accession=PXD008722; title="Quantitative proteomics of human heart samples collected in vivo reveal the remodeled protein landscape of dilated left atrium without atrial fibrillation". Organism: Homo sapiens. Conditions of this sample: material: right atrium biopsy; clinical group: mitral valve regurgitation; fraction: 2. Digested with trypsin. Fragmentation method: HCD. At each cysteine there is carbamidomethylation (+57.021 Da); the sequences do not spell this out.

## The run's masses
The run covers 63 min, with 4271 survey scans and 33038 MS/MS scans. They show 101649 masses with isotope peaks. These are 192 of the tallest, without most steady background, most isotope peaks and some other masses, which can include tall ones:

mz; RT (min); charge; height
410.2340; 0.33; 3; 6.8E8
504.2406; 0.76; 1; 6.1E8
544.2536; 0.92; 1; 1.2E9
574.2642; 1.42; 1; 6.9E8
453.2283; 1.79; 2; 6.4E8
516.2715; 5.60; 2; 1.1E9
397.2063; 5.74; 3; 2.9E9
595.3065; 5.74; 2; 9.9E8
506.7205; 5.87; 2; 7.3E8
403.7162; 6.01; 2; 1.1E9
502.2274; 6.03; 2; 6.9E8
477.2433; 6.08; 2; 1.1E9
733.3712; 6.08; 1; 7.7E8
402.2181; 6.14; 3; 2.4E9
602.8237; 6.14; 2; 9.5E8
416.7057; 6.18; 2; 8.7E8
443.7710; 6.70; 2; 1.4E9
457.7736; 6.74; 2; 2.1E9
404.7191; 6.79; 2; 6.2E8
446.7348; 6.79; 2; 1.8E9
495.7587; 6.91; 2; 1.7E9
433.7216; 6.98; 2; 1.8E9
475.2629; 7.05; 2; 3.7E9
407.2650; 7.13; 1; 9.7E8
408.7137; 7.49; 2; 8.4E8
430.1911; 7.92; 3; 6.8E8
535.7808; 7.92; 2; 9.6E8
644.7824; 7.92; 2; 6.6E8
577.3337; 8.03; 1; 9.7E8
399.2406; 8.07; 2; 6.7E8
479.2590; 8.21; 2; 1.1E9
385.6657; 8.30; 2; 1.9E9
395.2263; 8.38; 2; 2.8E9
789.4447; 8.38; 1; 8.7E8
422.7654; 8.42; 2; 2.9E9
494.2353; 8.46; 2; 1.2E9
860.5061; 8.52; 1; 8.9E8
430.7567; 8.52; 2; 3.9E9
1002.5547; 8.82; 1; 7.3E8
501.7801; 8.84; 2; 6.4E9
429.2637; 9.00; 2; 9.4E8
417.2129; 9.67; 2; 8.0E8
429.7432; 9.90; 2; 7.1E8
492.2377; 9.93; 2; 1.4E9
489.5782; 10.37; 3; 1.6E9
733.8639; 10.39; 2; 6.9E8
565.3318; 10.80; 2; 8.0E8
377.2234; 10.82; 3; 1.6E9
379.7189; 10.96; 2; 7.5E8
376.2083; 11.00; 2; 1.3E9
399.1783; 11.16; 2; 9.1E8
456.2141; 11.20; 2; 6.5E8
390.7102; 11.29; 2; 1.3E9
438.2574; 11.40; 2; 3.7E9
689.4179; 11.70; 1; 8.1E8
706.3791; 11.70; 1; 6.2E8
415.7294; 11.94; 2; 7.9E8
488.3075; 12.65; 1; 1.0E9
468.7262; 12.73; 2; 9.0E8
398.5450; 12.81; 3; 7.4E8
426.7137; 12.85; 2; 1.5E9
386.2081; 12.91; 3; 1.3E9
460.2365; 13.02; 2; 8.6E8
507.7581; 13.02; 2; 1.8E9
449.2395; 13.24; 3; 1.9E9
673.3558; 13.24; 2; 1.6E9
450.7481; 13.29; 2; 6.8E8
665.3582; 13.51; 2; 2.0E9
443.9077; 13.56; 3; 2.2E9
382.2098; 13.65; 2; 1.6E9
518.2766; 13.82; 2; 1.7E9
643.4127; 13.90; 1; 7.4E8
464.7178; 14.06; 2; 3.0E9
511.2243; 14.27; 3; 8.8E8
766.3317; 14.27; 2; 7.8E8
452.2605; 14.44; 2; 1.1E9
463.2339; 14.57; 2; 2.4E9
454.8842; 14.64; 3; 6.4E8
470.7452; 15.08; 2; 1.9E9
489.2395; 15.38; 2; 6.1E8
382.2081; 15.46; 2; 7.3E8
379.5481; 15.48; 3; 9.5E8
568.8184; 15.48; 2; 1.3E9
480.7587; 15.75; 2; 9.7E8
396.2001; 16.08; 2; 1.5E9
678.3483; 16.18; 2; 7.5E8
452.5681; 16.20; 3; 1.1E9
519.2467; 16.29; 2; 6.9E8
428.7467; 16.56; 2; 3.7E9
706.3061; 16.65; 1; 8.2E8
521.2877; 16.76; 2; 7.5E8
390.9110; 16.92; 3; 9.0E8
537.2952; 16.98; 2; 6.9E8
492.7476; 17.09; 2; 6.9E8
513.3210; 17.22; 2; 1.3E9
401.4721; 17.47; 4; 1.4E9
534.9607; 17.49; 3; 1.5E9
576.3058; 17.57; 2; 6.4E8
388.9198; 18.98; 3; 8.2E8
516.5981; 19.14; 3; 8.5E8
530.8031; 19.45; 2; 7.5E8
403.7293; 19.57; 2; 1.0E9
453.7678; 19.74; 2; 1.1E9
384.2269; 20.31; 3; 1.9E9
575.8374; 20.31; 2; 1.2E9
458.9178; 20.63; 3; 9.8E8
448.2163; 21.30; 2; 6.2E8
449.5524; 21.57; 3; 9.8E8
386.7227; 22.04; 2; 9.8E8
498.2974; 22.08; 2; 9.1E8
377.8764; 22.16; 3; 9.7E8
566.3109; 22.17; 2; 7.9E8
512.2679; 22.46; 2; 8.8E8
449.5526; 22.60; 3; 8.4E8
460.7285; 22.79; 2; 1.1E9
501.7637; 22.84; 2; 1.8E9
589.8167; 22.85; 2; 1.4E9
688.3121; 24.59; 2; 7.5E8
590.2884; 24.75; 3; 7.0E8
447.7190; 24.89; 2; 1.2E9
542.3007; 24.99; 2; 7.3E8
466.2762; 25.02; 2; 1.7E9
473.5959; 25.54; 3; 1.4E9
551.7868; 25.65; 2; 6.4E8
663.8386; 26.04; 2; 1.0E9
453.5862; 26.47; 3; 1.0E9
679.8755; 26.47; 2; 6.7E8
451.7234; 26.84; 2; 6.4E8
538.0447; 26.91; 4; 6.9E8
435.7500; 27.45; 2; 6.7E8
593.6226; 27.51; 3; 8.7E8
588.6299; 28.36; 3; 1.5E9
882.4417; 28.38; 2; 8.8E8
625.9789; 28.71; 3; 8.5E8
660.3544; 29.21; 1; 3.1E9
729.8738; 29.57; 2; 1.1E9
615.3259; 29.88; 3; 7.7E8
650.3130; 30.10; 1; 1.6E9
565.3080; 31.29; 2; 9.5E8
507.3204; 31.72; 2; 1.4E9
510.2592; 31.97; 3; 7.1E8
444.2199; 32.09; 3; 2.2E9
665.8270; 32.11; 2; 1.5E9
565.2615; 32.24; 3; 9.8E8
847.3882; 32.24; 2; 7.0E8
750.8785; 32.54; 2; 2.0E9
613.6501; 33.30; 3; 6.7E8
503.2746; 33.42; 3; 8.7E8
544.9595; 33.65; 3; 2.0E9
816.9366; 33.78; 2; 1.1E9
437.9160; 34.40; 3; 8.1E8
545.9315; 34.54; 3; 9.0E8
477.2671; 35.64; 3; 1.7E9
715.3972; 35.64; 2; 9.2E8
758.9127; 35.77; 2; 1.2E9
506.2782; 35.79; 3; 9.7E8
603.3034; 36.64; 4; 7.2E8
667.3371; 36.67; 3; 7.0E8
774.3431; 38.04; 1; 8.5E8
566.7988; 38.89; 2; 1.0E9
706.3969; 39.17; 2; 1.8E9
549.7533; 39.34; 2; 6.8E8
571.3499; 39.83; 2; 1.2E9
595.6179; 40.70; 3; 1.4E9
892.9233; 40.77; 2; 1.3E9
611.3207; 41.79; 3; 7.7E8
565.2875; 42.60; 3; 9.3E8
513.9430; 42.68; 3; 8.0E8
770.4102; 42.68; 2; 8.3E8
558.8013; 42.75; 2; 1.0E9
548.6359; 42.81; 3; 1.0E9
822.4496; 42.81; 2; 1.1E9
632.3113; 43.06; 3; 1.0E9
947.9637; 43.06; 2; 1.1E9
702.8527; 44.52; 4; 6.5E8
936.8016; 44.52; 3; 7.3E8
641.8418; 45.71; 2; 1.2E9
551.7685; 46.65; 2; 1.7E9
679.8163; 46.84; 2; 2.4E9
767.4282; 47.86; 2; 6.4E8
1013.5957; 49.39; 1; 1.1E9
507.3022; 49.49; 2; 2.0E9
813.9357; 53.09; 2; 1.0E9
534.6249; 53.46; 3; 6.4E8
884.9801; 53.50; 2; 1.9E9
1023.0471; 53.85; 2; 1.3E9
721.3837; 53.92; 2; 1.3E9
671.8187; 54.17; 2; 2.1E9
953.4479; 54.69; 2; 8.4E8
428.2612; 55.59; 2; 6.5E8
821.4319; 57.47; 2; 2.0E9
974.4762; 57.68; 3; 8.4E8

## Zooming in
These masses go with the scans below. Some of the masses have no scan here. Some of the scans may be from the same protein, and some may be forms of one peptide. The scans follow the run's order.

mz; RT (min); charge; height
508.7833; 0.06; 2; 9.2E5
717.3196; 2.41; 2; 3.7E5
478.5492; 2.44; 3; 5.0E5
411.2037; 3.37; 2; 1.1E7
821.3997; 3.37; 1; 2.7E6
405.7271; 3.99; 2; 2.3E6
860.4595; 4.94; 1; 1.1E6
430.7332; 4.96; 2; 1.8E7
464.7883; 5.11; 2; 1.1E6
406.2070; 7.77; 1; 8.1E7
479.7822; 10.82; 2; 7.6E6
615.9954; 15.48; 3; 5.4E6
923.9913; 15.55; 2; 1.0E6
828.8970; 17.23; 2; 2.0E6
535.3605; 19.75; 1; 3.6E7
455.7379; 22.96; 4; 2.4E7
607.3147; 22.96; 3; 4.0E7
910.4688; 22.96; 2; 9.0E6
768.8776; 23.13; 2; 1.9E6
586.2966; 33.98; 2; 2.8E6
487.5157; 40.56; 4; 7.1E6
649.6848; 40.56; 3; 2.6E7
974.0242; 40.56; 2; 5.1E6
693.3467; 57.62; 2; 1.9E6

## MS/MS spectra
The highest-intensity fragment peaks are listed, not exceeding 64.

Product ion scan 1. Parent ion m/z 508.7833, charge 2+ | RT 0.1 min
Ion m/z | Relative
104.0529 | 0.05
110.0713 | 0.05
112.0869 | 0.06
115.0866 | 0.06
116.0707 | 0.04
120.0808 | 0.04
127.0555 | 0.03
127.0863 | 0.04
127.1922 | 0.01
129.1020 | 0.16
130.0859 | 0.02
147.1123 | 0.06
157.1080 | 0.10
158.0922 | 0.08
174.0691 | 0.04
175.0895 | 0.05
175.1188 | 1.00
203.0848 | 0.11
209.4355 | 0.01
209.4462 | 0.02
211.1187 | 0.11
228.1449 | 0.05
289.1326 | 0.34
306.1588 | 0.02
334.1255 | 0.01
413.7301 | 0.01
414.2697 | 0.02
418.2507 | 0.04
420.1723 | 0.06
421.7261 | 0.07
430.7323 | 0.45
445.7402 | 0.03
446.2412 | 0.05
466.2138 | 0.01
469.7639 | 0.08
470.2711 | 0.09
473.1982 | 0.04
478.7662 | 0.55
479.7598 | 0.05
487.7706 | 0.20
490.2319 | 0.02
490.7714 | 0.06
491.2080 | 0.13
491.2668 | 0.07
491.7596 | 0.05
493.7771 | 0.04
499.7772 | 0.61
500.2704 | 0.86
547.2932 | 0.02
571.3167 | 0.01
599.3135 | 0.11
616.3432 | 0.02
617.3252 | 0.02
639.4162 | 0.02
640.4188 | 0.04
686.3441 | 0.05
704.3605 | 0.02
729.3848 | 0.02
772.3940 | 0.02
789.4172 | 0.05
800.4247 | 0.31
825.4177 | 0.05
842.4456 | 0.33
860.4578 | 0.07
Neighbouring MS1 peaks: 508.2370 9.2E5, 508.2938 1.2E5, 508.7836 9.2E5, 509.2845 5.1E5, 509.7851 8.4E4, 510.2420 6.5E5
First choice: ARLEESRR [0.90]
Peak annotations: imm R-NH3 at 112.0869; y1-H2O at 157.1080; y1-NH3 at 158.0922; y1 at 175.1188; b2-NH3 at 211.1187; b2 at 228.1449; y3 at 418.2507; b7^2 at 421.7261; b4 at 470.2711; p-H2O^2 at 499.7772; p-NH3^2 at 500.2704; y4 at 547.2932; a5 at 571.3167; b5 at 599.3135; b6 at 686.3441; y6-NH3 at 772.3940; y6 at 789.4172; b7-NH3 at 825.4177; b7 at 842.4456

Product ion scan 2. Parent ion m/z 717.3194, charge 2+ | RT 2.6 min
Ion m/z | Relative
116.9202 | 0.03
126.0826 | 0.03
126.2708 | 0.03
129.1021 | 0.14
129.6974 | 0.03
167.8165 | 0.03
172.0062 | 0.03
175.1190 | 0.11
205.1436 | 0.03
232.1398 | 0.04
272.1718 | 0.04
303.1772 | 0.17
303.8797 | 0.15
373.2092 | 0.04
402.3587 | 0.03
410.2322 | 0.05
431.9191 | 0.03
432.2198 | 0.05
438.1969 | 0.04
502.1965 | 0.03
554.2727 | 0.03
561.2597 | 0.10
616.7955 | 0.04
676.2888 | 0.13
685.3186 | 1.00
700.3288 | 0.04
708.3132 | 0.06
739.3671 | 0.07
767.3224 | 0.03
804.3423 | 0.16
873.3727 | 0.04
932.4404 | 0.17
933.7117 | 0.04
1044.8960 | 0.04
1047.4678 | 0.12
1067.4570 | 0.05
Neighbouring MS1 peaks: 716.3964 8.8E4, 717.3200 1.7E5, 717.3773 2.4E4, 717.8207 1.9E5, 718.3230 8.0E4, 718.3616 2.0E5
First choice: [Gln->pyro-Glu]-QM[Oxidation]KDKQDEEQR [0.99]
Peak annotations: y1 at 175.1190; y2 at 303.1772; y3 at 432.2198; b4-CH4SO at 438.1969; b4 at 502.1965; y4 at 561.2597; y5 at 676.2888; p-CH4SO^2 at 685.3186; p-H2O^2 at 708.3132; y6 at 804.3423; b7 at 873.3727; y7 at 932.4404; y8 at 1047.4678; b9-CH4SO at 1067.4570

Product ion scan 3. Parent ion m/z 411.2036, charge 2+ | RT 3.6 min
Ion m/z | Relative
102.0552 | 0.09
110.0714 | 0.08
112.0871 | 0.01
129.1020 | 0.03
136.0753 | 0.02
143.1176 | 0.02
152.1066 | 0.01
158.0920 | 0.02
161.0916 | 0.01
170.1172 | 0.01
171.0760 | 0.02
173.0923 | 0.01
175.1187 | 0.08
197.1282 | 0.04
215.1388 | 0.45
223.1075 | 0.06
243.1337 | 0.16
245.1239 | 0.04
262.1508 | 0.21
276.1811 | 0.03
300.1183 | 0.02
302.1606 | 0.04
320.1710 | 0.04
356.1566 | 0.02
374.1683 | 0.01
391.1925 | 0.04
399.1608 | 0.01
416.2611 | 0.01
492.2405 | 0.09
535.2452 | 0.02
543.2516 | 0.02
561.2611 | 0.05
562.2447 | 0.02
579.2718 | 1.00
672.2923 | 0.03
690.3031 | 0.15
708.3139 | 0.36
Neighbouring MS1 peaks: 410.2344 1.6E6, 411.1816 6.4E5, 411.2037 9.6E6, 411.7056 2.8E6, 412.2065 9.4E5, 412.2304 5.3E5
First choice: LESTESR [0.99]
Peak annotations: imm E at 102.0552; imm R-NH3 at 112.0871; y1-NH3 at 158.0920; y1 at 175.1187; a2 at 215.1388; b2 at 243.1337; y2-NH3 at 245.1239; y2 at 262.1508; y3-NH3 at 374.1683; y3 at 391.1925; y4 at 492.2405; y5-H2O at 561.2611; y5-NH3 at 562.2447; y5 at 579.2718; y6-H2O at 690.3031; y6 at 708.3139

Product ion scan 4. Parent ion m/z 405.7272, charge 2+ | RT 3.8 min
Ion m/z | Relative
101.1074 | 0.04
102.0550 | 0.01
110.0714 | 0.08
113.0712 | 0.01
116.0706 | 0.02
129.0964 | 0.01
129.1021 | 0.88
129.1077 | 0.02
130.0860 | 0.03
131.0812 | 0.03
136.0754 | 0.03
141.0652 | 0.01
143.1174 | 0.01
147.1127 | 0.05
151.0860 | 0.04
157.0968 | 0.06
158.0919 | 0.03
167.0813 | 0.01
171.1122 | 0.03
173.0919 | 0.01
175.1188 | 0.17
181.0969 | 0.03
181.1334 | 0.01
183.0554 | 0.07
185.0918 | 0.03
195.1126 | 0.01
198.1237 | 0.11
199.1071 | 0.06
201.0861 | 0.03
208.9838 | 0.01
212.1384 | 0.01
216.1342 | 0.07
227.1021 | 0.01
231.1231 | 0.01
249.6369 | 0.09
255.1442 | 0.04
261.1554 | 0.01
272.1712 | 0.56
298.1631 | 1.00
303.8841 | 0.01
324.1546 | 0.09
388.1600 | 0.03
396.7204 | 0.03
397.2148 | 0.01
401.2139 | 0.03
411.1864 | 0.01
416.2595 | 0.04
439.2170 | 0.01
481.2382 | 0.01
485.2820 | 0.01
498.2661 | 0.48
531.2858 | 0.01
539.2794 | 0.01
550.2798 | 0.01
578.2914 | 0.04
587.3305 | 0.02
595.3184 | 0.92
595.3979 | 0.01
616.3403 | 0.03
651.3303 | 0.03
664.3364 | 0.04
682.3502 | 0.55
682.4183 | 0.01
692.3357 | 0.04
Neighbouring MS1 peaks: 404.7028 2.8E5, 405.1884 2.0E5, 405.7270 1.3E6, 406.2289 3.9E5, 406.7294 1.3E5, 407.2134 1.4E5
First choice: KSPPEPR [0.99]
Peak annotations: a1 at 101.1074; imm E at 102.0550; int(SP-CO) at 157.0968; y1-NH3 at 158.0919; int(SP-H2O) at 167.0813; y1 at 175.1188; int(SP) at 185.0918; int(PP) at 195.1126; b2-H2O at 198.1237; b2-NH3 at 199.1071; b2 at 216.1342; int(PE) at 227.1021; y4^2 at 249.6369; y2-NH3 at 255.1442; y2 at 272.1712; y5^2 at 298.1631; int(PPE) at 324.1546; p-H2O^2 at 396.7204; p-NH3^2 at 397.2148; y3 at 401.2139; int(SPPE) at 411.1864; y4-NH3 at 481.2382; y4 at 498.2661; b5 at 539.2794; y5-NH3 at 578.2914; y5 at 595.3184; y6-H2O at 664.3364; y6 at 682.3502

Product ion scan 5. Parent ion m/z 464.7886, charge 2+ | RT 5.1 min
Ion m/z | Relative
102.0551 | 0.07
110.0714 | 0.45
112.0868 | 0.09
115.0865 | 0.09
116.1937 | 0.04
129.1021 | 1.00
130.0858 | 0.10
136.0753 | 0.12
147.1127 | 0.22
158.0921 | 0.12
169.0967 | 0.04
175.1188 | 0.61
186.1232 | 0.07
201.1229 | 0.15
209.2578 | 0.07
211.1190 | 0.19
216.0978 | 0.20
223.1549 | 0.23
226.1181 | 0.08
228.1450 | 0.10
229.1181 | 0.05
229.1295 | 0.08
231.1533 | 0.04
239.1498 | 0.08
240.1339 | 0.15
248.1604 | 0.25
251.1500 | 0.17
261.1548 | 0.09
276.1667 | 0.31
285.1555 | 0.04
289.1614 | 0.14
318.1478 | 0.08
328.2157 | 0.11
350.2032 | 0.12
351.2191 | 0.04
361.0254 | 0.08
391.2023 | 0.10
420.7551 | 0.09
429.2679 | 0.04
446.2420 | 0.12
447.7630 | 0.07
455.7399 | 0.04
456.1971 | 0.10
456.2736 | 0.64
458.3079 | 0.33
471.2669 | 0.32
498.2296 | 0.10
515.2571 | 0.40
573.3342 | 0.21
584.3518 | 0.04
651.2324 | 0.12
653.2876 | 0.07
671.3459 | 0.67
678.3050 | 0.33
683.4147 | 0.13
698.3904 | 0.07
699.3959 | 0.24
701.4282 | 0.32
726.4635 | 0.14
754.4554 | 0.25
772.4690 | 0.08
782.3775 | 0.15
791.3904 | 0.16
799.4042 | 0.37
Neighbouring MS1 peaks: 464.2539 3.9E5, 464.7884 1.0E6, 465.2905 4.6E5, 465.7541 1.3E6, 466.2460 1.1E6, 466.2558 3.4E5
First choice: ARKDIVAR [0.99]
Peak annotations: imm R-NH3 at 112.0868; y1-NH3 at 158.0921; y1 at 175.1188; b2-NH3 at 211.1190; b2 at 228.1450; y2-NH3 at 229.1295; y6^2 at 351.2191; y7-NH3^2 at 420.7551; y7^2 at 429.2679; p-NH3^2 at 456.2736; y4 at 458.3079; b4 at 471.2669; y5 at 573.3342; b5 at 584.3518; b6 at 683.4147; y6 at 701.4282; a7 at 726.4635; b7 at 754.4554

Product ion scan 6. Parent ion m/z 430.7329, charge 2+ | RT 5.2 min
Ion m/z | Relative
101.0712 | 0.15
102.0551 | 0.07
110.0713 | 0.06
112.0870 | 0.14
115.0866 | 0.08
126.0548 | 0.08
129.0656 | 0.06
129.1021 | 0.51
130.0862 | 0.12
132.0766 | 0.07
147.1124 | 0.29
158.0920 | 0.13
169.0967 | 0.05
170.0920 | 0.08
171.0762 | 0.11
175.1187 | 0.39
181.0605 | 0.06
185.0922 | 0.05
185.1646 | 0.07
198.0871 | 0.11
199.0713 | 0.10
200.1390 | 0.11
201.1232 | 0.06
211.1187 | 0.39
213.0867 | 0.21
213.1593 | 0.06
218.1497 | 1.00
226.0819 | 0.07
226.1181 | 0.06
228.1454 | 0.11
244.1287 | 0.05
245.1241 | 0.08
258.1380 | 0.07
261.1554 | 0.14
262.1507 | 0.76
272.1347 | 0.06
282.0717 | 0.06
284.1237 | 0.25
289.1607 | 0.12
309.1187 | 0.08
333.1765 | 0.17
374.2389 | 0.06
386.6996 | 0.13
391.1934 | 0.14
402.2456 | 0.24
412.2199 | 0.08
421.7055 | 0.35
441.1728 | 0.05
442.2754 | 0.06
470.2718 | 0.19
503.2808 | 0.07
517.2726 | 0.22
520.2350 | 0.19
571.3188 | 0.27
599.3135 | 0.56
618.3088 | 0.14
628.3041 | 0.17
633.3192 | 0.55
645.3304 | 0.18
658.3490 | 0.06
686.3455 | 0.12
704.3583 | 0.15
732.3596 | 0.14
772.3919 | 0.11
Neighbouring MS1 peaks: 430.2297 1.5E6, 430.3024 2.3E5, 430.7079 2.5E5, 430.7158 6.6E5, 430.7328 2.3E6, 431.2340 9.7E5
Relative to scan 1, this peptide measures about 156.10 Da lighter. Shared peaks include scan 1's b2, b4, b5, b6 and y1. Shifted by that mass: that scan's y3 to 262.1507 (y2 here), y4 to 391.1934 (y3 here), y6 to 633.3192 (y5 here).
First choice: ARLEESR [0.98]
Peak annotations: imm E at 102.0551; imm R-NH3 at 112.0870; y1-NH3 at 158.0920; y1 at 175.1187; b2-NH3 at 211.1187; b2 at 228.1454; y2-NH3 at 245.1241; y2 at 262.1507; y6-NH3^2 at 386.6996; y3 at 391.1934; a4 at 442.2754; b4 at 470.2718; y4 at 520.2350; a5 at 571.3188; b5 at 599.3135; y5 at 633.3192; a6 at 658.3490; b6 at 686.3455; y6-NH3 at 772.3919

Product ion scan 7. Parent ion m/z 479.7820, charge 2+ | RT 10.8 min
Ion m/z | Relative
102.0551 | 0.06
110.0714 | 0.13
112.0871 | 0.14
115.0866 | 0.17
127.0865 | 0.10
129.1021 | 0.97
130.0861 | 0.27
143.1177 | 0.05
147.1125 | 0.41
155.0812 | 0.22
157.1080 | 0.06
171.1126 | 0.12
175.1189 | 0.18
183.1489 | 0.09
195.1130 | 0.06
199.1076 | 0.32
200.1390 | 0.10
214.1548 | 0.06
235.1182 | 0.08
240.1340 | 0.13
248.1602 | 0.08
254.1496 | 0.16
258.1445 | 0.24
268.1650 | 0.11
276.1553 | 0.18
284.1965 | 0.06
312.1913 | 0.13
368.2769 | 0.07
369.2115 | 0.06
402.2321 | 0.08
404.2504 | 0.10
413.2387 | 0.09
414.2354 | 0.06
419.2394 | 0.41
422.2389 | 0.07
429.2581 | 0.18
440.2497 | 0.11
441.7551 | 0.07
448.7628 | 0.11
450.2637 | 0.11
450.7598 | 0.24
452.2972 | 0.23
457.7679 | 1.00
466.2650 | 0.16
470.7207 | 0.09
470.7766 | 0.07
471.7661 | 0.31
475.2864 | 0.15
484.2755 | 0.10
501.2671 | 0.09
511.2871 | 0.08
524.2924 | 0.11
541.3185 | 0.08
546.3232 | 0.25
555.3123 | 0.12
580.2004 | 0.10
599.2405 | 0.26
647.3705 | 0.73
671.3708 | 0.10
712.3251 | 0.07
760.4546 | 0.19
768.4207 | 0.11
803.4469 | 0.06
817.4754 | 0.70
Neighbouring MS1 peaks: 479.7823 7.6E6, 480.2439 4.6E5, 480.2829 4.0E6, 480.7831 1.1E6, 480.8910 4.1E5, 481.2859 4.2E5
First choice: TPLTANITK [0.99]
Peak annotations: y1-H2O at 129.1021; y1-NH3 at 130.0861; y1 at 147.1125; a2 at 171.1126; b2 at 199.1076; y2 at 248.1602; a3 at 284.1965; b3 at 312.1913; b4 at 413.2387; y8^2 at 429.2581; b5-H2O at 466.2650; p-H2O^2 at 470.7766; y4 at 475.2864; b5 at 484.2755; y5 at 546.3232; y6 at 647.3705; y7 at 760.4546

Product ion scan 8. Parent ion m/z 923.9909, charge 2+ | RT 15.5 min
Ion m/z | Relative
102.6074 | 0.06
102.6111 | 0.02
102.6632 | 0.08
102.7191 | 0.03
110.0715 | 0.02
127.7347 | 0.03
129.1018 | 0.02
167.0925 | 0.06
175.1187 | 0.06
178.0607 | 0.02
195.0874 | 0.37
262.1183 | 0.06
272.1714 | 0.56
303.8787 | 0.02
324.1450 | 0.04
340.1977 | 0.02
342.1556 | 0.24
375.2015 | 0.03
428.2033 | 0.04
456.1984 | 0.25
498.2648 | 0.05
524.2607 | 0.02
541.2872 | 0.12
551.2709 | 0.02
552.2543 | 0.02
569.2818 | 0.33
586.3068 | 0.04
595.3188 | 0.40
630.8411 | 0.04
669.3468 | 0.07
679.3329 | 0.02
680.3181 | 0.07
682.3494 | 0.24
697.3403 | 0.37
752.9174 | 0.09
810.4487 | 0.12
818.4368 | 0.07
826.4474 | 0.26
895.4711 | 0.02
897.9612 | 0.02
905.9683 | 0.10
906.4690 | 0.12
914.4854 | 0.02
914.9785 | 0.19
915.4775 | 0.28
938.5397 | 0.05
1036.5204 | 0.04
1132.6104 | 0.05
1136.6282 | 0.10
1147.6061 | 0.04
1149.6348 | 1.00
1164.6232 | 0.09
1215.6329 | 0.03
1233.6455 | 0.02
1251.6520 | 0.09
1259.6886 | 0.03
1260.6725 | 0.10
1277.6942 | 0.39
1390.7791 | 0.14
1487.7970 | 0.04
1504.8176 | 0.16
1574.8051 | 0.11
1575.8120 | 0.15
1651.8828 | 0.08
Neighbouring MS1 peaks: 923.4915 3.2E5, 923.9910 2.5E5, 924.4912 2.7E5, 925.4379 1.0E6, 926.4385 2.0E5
First choice: GHFNIQPNKKSPPEPR at M+1 [0.99]
Peak annotations: imm H at 110.0715; a2 at 167.0925; y1 at 175.1187; b2 at 195.0874; int(FN) at 262.1183; y2 at 272.1714; b3-H2O at 324.1450; int(PNK) at 340.1977; b3 at 342.1556; int(FNI) at 375.2015; a4 at 428.2033; b4 at 456.1984; y4 at 498.2648; a5 at 541.2872; b5-H2O at 551.2709; b5-NH3 at 552.2543; b5 at 569.2818; y5 at 595.3188; y11-NH3^2 at 630.8411; a6 at 669.3468; b6-H2O at 679.3329; b6-NH3 at 680.3181; y6 at 682.3494; b6 at 697.3403; y13^2 at 752.9174; y7 at 810.4487; y14^2 at 826.4474; p-H2O^2 at 914.4854; p-NH3^2 at 914.9785; p-NH3^2 isotope at 915.4775; y8 at 938.5397; y10-NH3 at 1132.6104; a10 at 1136.6282; b10-NH3 at 1147.6061; y10 at 1149.6348; b10 at 1164.6232; b11-H2O at 1233.6455; b11 at 1251.6520; y11-H2O at 1259.6886; y11-NH3 at 1260.6725; y11 at 1277.6942; y12 at 1390.7791; y13-NH3 at 1487.7970; y13 at 1504.8176; b14 at 1574.8051; b14 isotope at 1575.8120; y14 at 1651.8828

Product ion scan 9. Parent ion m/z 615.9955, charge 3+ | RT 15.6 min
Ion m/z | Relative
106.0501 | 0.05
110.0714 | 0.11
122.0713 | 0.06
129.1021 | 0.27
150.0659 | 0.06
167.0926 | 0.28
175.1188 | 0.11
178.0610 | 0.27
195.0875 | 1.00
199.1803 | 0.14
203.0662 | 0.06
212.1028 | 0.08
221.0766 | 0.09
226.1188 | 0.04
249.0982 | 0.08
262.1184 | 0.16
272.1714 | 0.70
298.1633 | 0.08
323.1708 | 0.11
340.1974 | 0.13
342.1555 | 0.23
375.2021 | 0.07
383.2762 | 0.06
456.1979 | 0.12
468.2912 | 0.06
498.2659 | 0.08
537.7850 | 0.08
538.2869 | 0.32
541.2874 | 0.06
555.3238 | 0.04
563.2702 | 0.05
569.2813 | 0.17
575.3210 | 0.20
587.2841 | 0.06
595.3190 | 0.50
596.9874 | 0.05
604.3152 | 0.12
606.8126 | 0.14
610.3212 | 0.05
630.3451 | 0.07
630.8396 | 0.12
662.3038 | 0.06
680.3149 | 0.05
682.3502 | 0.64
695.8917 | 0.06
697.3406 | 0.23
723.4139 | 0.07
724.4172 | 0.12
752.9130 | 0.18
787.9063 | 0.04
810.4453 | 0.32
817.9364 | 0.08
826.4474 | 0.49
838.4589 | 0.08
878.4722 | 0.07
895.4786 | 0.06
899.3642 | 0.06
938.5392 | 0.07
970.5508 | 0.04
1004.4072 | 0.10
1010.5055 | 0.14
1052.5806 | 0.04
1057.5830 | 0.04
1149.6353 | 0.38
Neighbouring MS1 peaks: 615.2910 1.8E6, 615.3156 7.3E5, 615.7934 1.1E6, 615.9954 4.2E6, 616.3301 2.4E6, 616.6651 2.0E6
Against scan 4, this peptide measures about 1035.52 Da heavier. Recurring here: scan 4's y1, y2, y4, y5, y5^2 and y6.
First choice: GHFNIQPNKKSPPEPR [0.99]
Peak annotations: imm H at 110.0714; a2 at 167.0926; y1 at 175.1188; b2 at 195.0875; int(PN) at 212.1028; int(QP) at 226.1188; int(FN) at 262.1184; y2 at 272.1714; y5^2 at 298.1633; int(PNK) at 340.1974; b3 at 342.1555; int(FNI) at 375.2021; b4 at 456.1979; int(PNKK) at 468.2912; y4 at 498.2659; a5 at 541.2874; int(PNKKS) at 555.3238; b5 at 569.2813; y10^2 at 575.3210; y5 at 595.3190; y15^3 at 596.9874; p-NH3^3 at 610.3212; y11-H2O^2 at 630.3451; y11-NH3^2 at 630.8396; b6-NH3 at 680.3149; y6 at 682.3502; y12^2 at 695.8917; b6 at 697.3406; y13^2 at 752.9130; b14^2 at 787.9063; y7 at 810.4453; y14-NH3^2 at 817.9364; y14^2 at 826.4474; y8 at 938.5392; y9 at 1052.5806; y10 at 1149.6353

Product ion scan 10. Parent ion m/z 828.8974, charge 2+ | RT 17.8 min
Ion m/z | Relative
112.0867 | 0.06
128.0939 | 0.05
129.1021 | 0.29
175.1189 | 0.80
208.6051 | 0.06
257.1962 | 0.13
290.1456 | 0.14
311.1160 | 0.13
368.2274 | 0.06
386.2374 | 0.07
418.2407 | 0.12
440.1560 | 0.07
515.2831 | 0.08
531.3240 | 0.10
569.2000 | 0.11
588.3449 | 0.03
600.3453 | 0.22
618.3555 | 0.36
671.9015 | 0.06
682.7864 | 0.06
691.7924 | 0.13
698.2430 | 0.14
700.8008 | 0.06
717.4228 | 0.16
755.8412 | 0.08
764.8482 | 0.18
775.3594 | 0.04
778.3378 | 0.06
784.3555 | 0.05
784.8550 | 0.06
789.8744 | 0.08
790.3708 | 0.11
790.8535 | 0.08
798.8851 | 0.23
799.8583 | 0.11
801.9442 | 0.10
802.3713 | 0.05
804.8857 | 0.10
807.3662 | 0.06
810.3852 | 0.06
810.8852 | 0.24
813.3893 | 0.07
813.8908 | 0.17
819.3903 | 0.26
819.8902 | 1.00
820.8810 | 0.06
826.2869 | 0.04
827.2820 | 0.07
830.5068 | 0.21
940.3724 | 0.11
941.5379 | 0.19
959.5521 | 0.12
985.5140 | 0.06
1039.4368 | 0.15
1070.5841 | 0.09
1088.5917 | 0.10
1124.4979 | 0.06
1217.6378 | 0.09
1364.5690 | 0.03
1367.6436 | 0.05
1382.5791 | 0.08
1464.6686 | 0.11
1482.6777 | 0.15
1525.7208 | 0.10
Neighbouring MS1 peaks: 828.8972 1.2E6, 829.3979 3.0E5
First choice: unidentified

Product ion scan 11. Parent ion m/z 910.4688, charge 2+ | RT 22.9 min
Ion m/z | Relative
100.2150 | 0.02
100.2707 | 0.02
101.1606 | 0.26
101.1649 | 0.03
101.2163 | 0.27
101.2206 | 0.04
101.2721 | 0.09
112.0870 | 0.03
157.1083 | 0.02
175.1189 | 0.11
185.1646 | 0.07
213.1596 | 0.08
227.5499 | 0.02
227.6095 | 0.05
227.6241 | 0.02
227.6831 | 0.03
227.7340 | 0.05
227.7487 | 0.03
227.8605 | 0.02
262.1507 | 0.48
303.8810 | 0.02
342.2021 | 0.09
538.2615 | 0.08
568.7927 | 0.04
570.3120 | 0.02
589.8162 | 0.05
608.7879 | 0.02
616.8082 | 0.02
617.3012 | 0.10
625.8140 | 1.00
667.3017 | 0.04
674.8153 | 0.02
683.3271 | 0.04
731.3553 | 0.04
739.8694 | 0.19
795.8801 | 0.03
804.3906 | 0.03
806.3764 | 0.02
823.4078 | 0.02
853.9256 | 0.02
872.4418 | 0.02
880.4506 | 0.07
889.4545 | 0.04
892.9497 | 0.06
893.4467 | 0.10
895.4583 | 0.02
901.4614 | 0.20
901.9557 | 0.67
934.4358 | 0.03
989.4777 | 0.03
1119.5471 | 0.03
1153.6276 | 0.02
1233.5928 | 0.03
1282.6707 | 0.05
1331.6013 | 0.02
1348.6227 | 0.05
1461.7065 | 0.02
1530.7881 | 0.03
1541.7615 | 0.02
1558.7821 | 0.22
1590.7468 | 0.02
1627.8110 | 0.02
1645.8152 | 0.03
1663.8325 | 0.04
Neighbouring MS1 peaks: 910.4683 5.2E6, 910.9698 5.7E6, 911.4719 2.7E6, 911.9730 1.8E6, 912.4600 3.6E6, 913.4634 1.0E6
First choice: LVEIDNGKQREFESR [0.99]
Peak annotations: imm R-NH3 at 112.0870; y1-H2O at 157.1083; y1 at 175.1189; a2 at 185.1646; b2 at 213.1596; y2 at 262.1507; b3 at 342.2021; y4 at 538.2615; y9^2 at 568.7927; b5 at 570.3120; y10-H2O^2 at 616.8082; y10-NH3^2 at 617.3012; y10^2 at 625.8140; y5 at 667.3017; y11-NH3^2 at 674.8153; y11^2 at 683.3271; y12-NH3^2 at 731.3553; y12^2 at 739.8694; y13-NH3^2 at 795.8801; y13^2 at 804.3906; y6-NH3 at 806.3764; y6 at 823.4078; y14^2 at 853.9256; p-H2O^2 at 901.4614; p-NH3^2 at 901.9557; y7-NH3 at 934.4358; y9-NH3 at 1119.5471; b10 at 1153.6276; y10-NH3 at 1233.5928; b11 at 1282.6707; y11-NH3 at 1348.6227; y12-NH3 at 1461.7065; a13 at 1530.7881; b13-NH3 at 1541.7615; b13 at 1558.7821; y13-NH3 at 1590.7468; b14-H2O at 1627.8110; b14 at 1645.8152

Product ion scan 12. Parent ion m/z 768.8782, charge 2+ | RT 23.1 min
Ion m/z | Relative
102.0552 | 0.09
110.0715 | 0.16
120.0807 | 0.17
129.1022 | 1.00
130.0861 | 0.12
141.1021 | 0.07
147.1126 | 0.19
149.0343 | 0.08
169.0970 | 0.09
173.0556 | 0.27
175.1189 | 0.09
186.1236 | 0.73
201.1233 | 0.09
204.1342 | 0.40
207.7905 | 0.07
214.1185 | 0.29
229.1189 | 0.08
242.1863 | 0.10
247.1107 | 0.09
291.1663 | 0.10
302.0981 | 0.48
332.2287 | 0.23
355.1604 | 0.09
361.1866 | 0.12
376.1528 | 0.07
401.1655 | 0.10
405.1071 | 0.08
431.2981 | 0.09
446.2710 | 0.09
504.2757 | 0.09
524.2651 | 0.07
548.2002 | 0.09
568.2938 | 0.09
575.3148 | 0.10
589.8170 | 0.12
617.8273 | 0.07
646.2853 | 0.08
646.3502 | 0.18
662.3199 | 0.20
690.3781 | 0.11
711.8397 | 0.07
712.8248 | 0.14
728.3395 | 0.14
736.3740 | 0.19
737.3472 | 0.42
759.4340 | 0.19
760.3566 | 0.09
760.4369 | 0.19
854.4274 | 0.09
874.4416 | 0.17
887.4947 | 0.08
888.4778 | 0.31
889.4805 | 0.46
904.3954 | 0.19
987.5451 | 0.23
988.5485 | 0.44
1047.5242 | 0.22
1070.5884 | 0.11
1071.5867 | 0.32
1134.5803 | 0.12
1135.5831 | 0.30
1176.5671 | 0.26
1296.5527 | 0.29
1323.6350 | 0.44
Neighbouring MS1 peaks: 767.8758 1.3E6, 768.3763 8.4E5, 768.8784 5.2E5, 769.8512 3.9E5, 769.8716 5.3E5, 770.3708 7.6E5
First choice: NVFECNDQVVKGK [0.99]
Peak annotations: imm E at 102.0552; imm F at 120.0807; y1-H2O at 129.1022; y1-NH3 at 130.0861; y1 at 147.1126; a2 at 186.1236; y2 at 204.1342; b2 at 214.1185; y3 at 332.2287; b3 at 361.1866; y4 at 431.2981; y9^2 at 524.2651; y11^2 at 662.3199; p-NH3^2 at 760.3566; y8 at 887.4947; y9 at 1047.5242; y10 at 1176.5671; y11 at 1323.6350

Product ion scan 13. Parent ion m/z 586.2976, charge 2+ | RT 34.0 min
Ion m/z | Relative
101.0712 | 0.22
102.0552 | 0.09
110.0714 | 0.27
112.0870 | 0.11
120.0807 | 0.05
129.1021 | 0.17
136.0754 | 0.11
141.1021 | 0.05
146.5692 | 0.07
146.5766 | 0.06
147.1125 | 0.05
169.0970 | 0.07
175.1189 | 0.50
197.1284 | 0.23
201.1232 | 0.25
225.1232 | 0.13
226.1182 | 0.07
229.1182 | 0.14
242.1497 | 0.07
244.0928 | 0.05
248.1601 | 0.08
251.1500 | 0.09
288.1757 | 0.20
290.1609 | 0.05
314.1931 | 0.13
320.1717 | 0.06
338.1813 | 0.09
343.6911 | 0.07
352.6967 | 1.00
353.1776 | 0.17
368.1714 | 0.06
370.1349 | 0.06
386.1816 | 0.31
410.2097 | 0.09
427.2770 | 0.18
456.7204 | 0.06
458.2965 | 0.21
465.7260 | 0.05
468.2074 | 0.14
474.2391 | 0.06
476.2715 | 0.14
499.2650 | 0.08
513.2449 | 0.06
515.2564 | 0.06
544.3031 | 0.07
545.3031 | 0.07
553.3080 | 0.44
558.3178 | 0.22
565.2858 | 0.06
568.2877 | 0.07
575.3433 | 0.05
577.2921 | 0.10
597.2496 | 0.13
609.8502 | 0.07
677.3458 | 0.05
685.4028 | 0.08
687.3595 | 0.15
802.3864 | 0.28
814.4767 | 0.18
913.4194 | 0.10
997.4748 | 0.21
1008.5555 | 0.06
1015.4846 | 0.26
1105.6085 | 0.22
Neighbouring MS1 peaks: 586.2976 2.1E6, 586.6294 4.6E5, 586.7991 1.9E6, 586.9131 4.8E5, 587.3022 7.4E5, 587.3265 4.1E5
First choice: [Gln->pyro-Glu]-QLQDEMLRR [0.99]
Peak annotations: imm Q at 101.0712; imm E at 102.0552; imm R-NH3 at 112.0870; y1 at 175.1189; a2 at 197.1284; b2 at 225.1232; int(LQ) at 242.1497; int(QD) at 244.0928; y4^2 at 288.1757; y2-NH3 at 314.1931; y5-H2O^2 at 343.6911; y5^2 at 352.6967; b3 at 353.1776; y6^2 at 410.2097; y3-NH3 at 427.2770; y7-NH3^2 at 465.7260; b4 at 468.2074; y7^2 at 474.2391; y4-NH3 at 558.3178; y4 at 575.3433; p-H2O^2 at 577.2921; b5 at 597.2496; y5-NH3 at 687.3595; y6-NH3 at 802.3864; b8 at 997.4748

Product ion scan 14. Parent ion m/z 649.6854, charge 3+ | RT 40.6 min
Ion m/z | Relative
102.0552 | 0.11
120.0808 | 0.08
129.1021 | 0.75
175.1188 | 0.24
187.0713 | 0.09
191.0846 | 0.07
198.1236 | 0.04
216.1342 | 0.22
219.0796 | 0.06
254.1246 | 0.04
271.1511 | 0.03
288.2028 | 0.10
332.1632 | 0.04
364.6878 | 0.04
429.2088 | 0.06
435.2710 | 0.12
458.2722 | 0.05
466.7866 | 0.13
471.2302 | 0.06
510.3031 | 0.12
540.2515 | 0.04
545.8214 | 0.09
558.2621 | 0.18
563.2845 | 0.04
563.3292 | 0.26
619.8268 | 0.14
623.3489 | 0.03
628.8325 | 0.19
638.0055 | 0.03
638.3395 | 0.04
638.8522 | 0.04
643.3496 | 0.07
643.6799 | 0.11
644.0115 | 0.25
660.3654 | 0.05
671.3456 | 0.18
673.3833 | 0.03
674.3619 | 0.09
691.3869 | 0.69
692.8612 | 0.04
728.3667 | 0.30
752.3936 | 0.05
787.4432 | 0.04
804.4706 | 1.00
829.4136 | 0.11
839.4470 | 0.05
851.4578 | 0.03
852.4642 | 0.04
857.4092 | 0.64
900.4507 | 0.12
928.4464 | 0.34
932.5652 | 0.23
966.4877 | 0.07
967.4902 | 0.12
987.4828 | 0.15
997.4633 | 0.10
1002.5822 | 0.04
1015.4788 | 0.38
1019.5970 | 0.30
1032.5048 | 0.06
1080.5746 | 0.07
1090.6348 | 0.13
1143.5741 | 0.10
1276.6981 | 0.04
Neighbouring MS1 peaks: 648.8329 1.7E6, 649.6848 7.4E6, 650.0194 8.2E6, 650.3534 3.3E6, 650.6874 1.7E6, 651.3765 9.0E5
First choice: NREASLGEASKLQQFLR [0.98]
Peak annotations: imm E at 102.0552; imm F at 120.0808; y1 at 175.1188; int(GE) at 187.0713; int(SK-H2O) at 198.1236; int(SK) at 216.1342; b2-NH3 at 254.1246; b2 at 271.1511; y2 at 288.2028; b7^2 at 364.6878; b8^2 at 429.2088; y3 at 435.2710; y7-NH3^2 at 458.2722; y7^2 at 466.7866; b4 at 471.2302; y8^2 at 510.3031; b5-H2O at 540.2515; y9^2 at 545.8214; b5 at 558.2621; b11-H2O^2 at 563.2845; y4 at 563.3292; b12-H2O^2 at 619.8268; b12^2 at 628.8325; y11^2 at 638.8522; a6 at 643.3496; p-H2O^3 at 643.6799; p-NH3^3 at 644.0115; b6 at 671.3456; y5-NH3 at 674.3619; y5 at 691.3869; b13^2 at 692.8612; b7 at 728.3667; y6-NH3 at 787.4432; y6 at 804.4706; a8 at 829.4136; b8 at 857.4092; a9 at 900.4507; b9 at 928.4464; y7 at 932.5652; a10 at 987.4828; b10-H2O at 997.4633; b10 at 1015.4788; y8 at 1019.5970; y9 at 1090.6348; b11 at 1143.5741; y11 at 1276.6981

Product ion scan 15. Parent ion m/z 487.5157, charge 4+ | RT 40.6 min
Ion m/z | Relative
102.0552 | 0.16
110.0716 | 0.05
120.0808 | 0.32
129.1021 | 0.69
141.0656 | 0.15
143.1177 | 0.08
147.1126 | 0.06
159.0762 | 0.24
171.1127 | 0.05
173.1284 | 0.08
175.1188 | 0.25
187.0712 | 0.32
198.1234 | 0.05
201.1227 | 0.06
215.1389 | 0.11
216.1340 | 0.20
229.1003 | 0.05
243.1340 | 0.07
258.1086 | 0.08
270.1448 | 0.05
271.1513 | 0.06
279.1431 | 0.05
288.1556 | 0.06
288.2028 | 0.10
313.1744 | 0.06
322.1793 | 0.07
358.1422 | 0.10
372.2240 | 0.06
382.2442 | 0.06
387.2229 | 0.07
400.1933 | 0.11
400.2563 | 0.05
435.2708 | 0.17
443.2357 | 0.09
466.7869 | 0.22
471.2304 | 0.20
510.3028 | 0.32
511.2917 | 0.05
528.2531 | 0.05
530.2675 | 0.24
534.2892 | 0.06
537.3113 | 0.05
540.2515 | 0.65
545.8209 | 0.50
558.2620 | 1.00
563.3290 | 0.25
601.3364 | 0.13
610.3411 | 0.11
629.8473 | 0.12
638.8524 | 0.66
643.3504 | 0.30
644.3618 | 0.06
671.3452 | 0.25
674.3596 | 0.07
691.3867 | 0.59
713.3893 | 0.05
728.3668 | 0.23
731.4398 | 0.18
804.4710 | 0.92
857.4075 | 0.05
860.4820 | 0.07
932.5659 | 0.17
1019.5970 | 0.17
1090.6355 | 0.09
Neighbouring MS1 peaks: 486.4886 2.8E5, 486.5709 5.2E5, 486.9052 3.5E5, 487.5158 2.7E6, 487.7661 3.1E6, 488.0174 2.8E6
The same neutral mass as scan 14, at another charge and at about the same time. The peaks in common include scan 14's y6, y7, y7^2, y8, y8^2, y9, y9^2 and y11^2.
First choice: NREASLGEASKLQQFLR [0.99]
Peak annotations: imm E at 102.0552; imm F at 120.0808; int(AS-H2O) at 141.0656; int(LG-CO) at 143.1177; int(AS) at 159.0762; int(LG) at 171.1127; int(SL-CO) at 173.1284; y1 at 175.1188; int(GE) at 187.0712; int(SK-H2O) at 198.1234; int(SL) at 201.1227; int(SK) at 216.1340; int(GEA) at 258.1086; b2 at 271.1513; y2 at 288.2028; b3 at 400.1933; int(ASKL) at 400.2563; y3 at 435.2708; a4 at 443.2357; y7^2 at 466.7869; b4 at 471.2304; y8^2 at 510.3028; a5 at 530.2675; y9-NH3^2 at 537.3113; b5-H2O at 540.2515; y9^2 at 545.8209; b5 at 558.2620; y4 at 563.3290; y10-H2O^2 at 601.3364; y10^2 at 610.3411; y11-H2O^2 at 629.8473; y11^2 at 638.8524; a6 at 643.3504; b6 at 671.3452; y5-NH3 at 674.3596; y5 at 691.3867; b7 at 728.3668; y6 at 804.4710; b8 at 857.4075; y7 at 932.5659; y8 at 1019.5970; y9 at 1090.6355

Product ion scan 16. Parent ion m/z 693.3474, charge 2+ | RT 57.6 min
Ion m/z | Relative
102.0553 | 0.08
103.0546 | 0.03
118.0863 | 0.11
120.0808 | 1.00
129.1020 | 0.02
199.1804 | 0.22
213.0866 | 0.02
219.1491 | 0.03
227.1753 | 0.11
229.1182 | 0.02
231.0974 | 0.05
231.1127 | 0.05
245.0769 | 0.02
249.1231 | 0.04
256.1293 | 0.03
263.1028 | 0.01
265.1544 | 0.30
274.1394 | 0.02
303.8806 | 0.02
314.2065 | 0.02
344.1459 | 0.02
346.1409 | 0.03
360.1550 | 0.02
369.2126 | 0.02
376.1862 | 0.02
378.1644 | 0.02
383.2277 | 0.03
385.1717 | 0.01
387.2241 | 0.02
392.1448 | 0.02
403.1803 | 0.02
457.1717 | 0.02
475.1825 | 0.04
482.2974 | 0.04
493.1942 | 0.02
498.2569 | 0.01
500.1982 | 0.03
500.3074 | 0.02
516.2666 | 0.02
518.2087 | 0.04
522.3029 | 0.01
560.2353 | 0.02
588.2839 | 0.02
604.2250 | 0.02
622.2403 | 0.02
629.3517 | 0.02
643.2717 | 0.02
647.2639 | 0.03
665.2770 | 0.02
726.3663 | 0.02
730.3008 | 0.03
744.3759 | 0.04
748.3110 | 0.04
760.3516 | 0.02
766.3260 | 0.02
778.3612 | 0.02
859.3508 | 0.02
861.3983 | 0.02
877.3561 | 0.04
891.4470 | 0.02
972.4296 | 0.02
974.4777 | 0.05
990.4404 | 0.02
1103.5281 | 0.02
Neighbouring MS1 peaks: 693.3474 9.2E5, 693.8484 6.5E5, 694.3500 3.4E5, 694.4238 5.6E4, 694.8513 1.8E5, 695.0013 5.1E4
First choice: LISSVEDFTEFV [0.99]
Peak annotations: imm E at 102.0553; y1 at 118.0863; imm F at 120.0808; a2 at 199.1804; int(TE-H2O) at 213.0866; b2 at 227.1753; int(VE) at 229.1182; int(TE) at 231.0974; int(FT-H2O) at 231.1127; int(ED) at 245.0769; int(FT) at 249.1231; int(SSV-H2O) at 256.1293; int(DF) at 263.1028; y2 at 265.1544; int(SSV) at 274.1394; b3 at 314.2065; int(VED) at 344.1459; int(FTE-H2O) at 360.1550; y3-H2O at 376.1862; int(FTE) at 378.1644; b4-H2O at 383.2277; int(ISSV) at 387.2241; int(EDF) at 392.1448; int(SSVE) at 403.1803; b5-H2O at 482.2974; int(EDFT) at 493.1942; b5 at 500.3074; b6 at 629.3517; b7-H2O at 726.3663; b7 at 744.3759; b8 at 891.4470; b9-H2O at 974.4777; b10-H2O at 1103.5281

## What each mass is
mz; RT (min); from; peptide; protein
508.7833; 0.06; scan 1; ARLEESRR; SPTBN1 (or a close relative)
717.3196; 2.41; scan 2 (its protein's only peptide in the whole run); [Gln->pyro-Glu]-QM[Oxidation]KDKQDEEQR; CALR (rests on one peptide)
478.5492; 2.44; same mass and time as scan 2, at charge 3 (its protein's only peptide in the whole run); [Gln->pyro-Glu]-QM[Oxidation]KDKQDEEQR; CALR (rests on one peptide)
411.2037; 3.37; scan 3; LESTESR; LMNA
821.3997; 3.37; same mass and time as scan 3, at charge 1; LESTESR; LMNA
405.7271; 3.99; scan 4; KSPPEPR; CYB5R1 (or a close relative)
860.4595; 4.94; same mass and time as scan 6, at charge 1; ARLEESR; SPTBN1 (or a close relative)
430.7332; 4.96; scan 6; ARLEESR; SPTBN1 (or a close relative)
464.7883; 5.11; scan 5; ARKDIVAR; HDLBP
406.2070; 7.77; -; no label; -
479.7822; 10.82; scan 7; TPLTANITK; Immunoglobulin alpha-2 heavy chain (P0DOX2) (or a close relative)
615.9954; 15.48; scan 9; GHFNIQPNKKSPPEPR; CYB5R1
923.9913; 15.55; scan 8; GHFNIQPNKKSPPEPR at M+1; CYB5R1
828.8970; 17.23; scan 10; no label; -
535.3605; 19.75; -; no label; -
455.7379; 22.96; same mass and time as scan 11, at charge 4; LVEIDNGKQREFESR; LMNA
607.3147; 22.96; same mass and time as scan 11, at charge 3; LVEIDNGKQREFESR; LMNA
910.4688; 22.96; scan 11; LVEIDNGKQREFESR; LMNA
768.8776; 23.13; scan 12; NVFECNDQVVKGK; ITGAM
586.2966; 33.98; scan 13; [Gln->pyro-Glu]-QLQDEMLRR; LMNA
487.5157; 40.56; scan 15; NREASLGEASKLQQFLR; SPTBN1
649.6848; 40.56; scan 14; NREASLGEASKLQQFLR; SPTBN1
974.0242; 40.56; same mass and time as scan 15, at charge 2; NREASLGEASKLQQFLR; SPTBN1
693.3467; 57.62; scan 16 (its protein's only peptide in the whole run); LISSVEDFTEFV; TSC2 (rests on one peptide)

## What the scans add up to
- Scans 1, 6, 14 and 15: 3 peptides of Spectrin beta chain, non-erythrocytic 1 (SPTBN1, Q01082). These scans cover residues 632-639 and 1053-1069 of its 2364 residues. 2 of the peptides could also come from a close relative.
- Scans 3, 11 and 13: 3 peptides of Prelamin-A/C (LMNA, P02545). These scans cover residues 182-190, 226-240 and 421-427 of its 664 residues.
- Scans 4, 8 and 9: 2 peptides of NADH-cytochrome b5 reductase 1 (CYB5R1, Q9UHQ9). These scans cover residues 159-174 of its 305 residues. 1 of the peptides could also come from a close relative.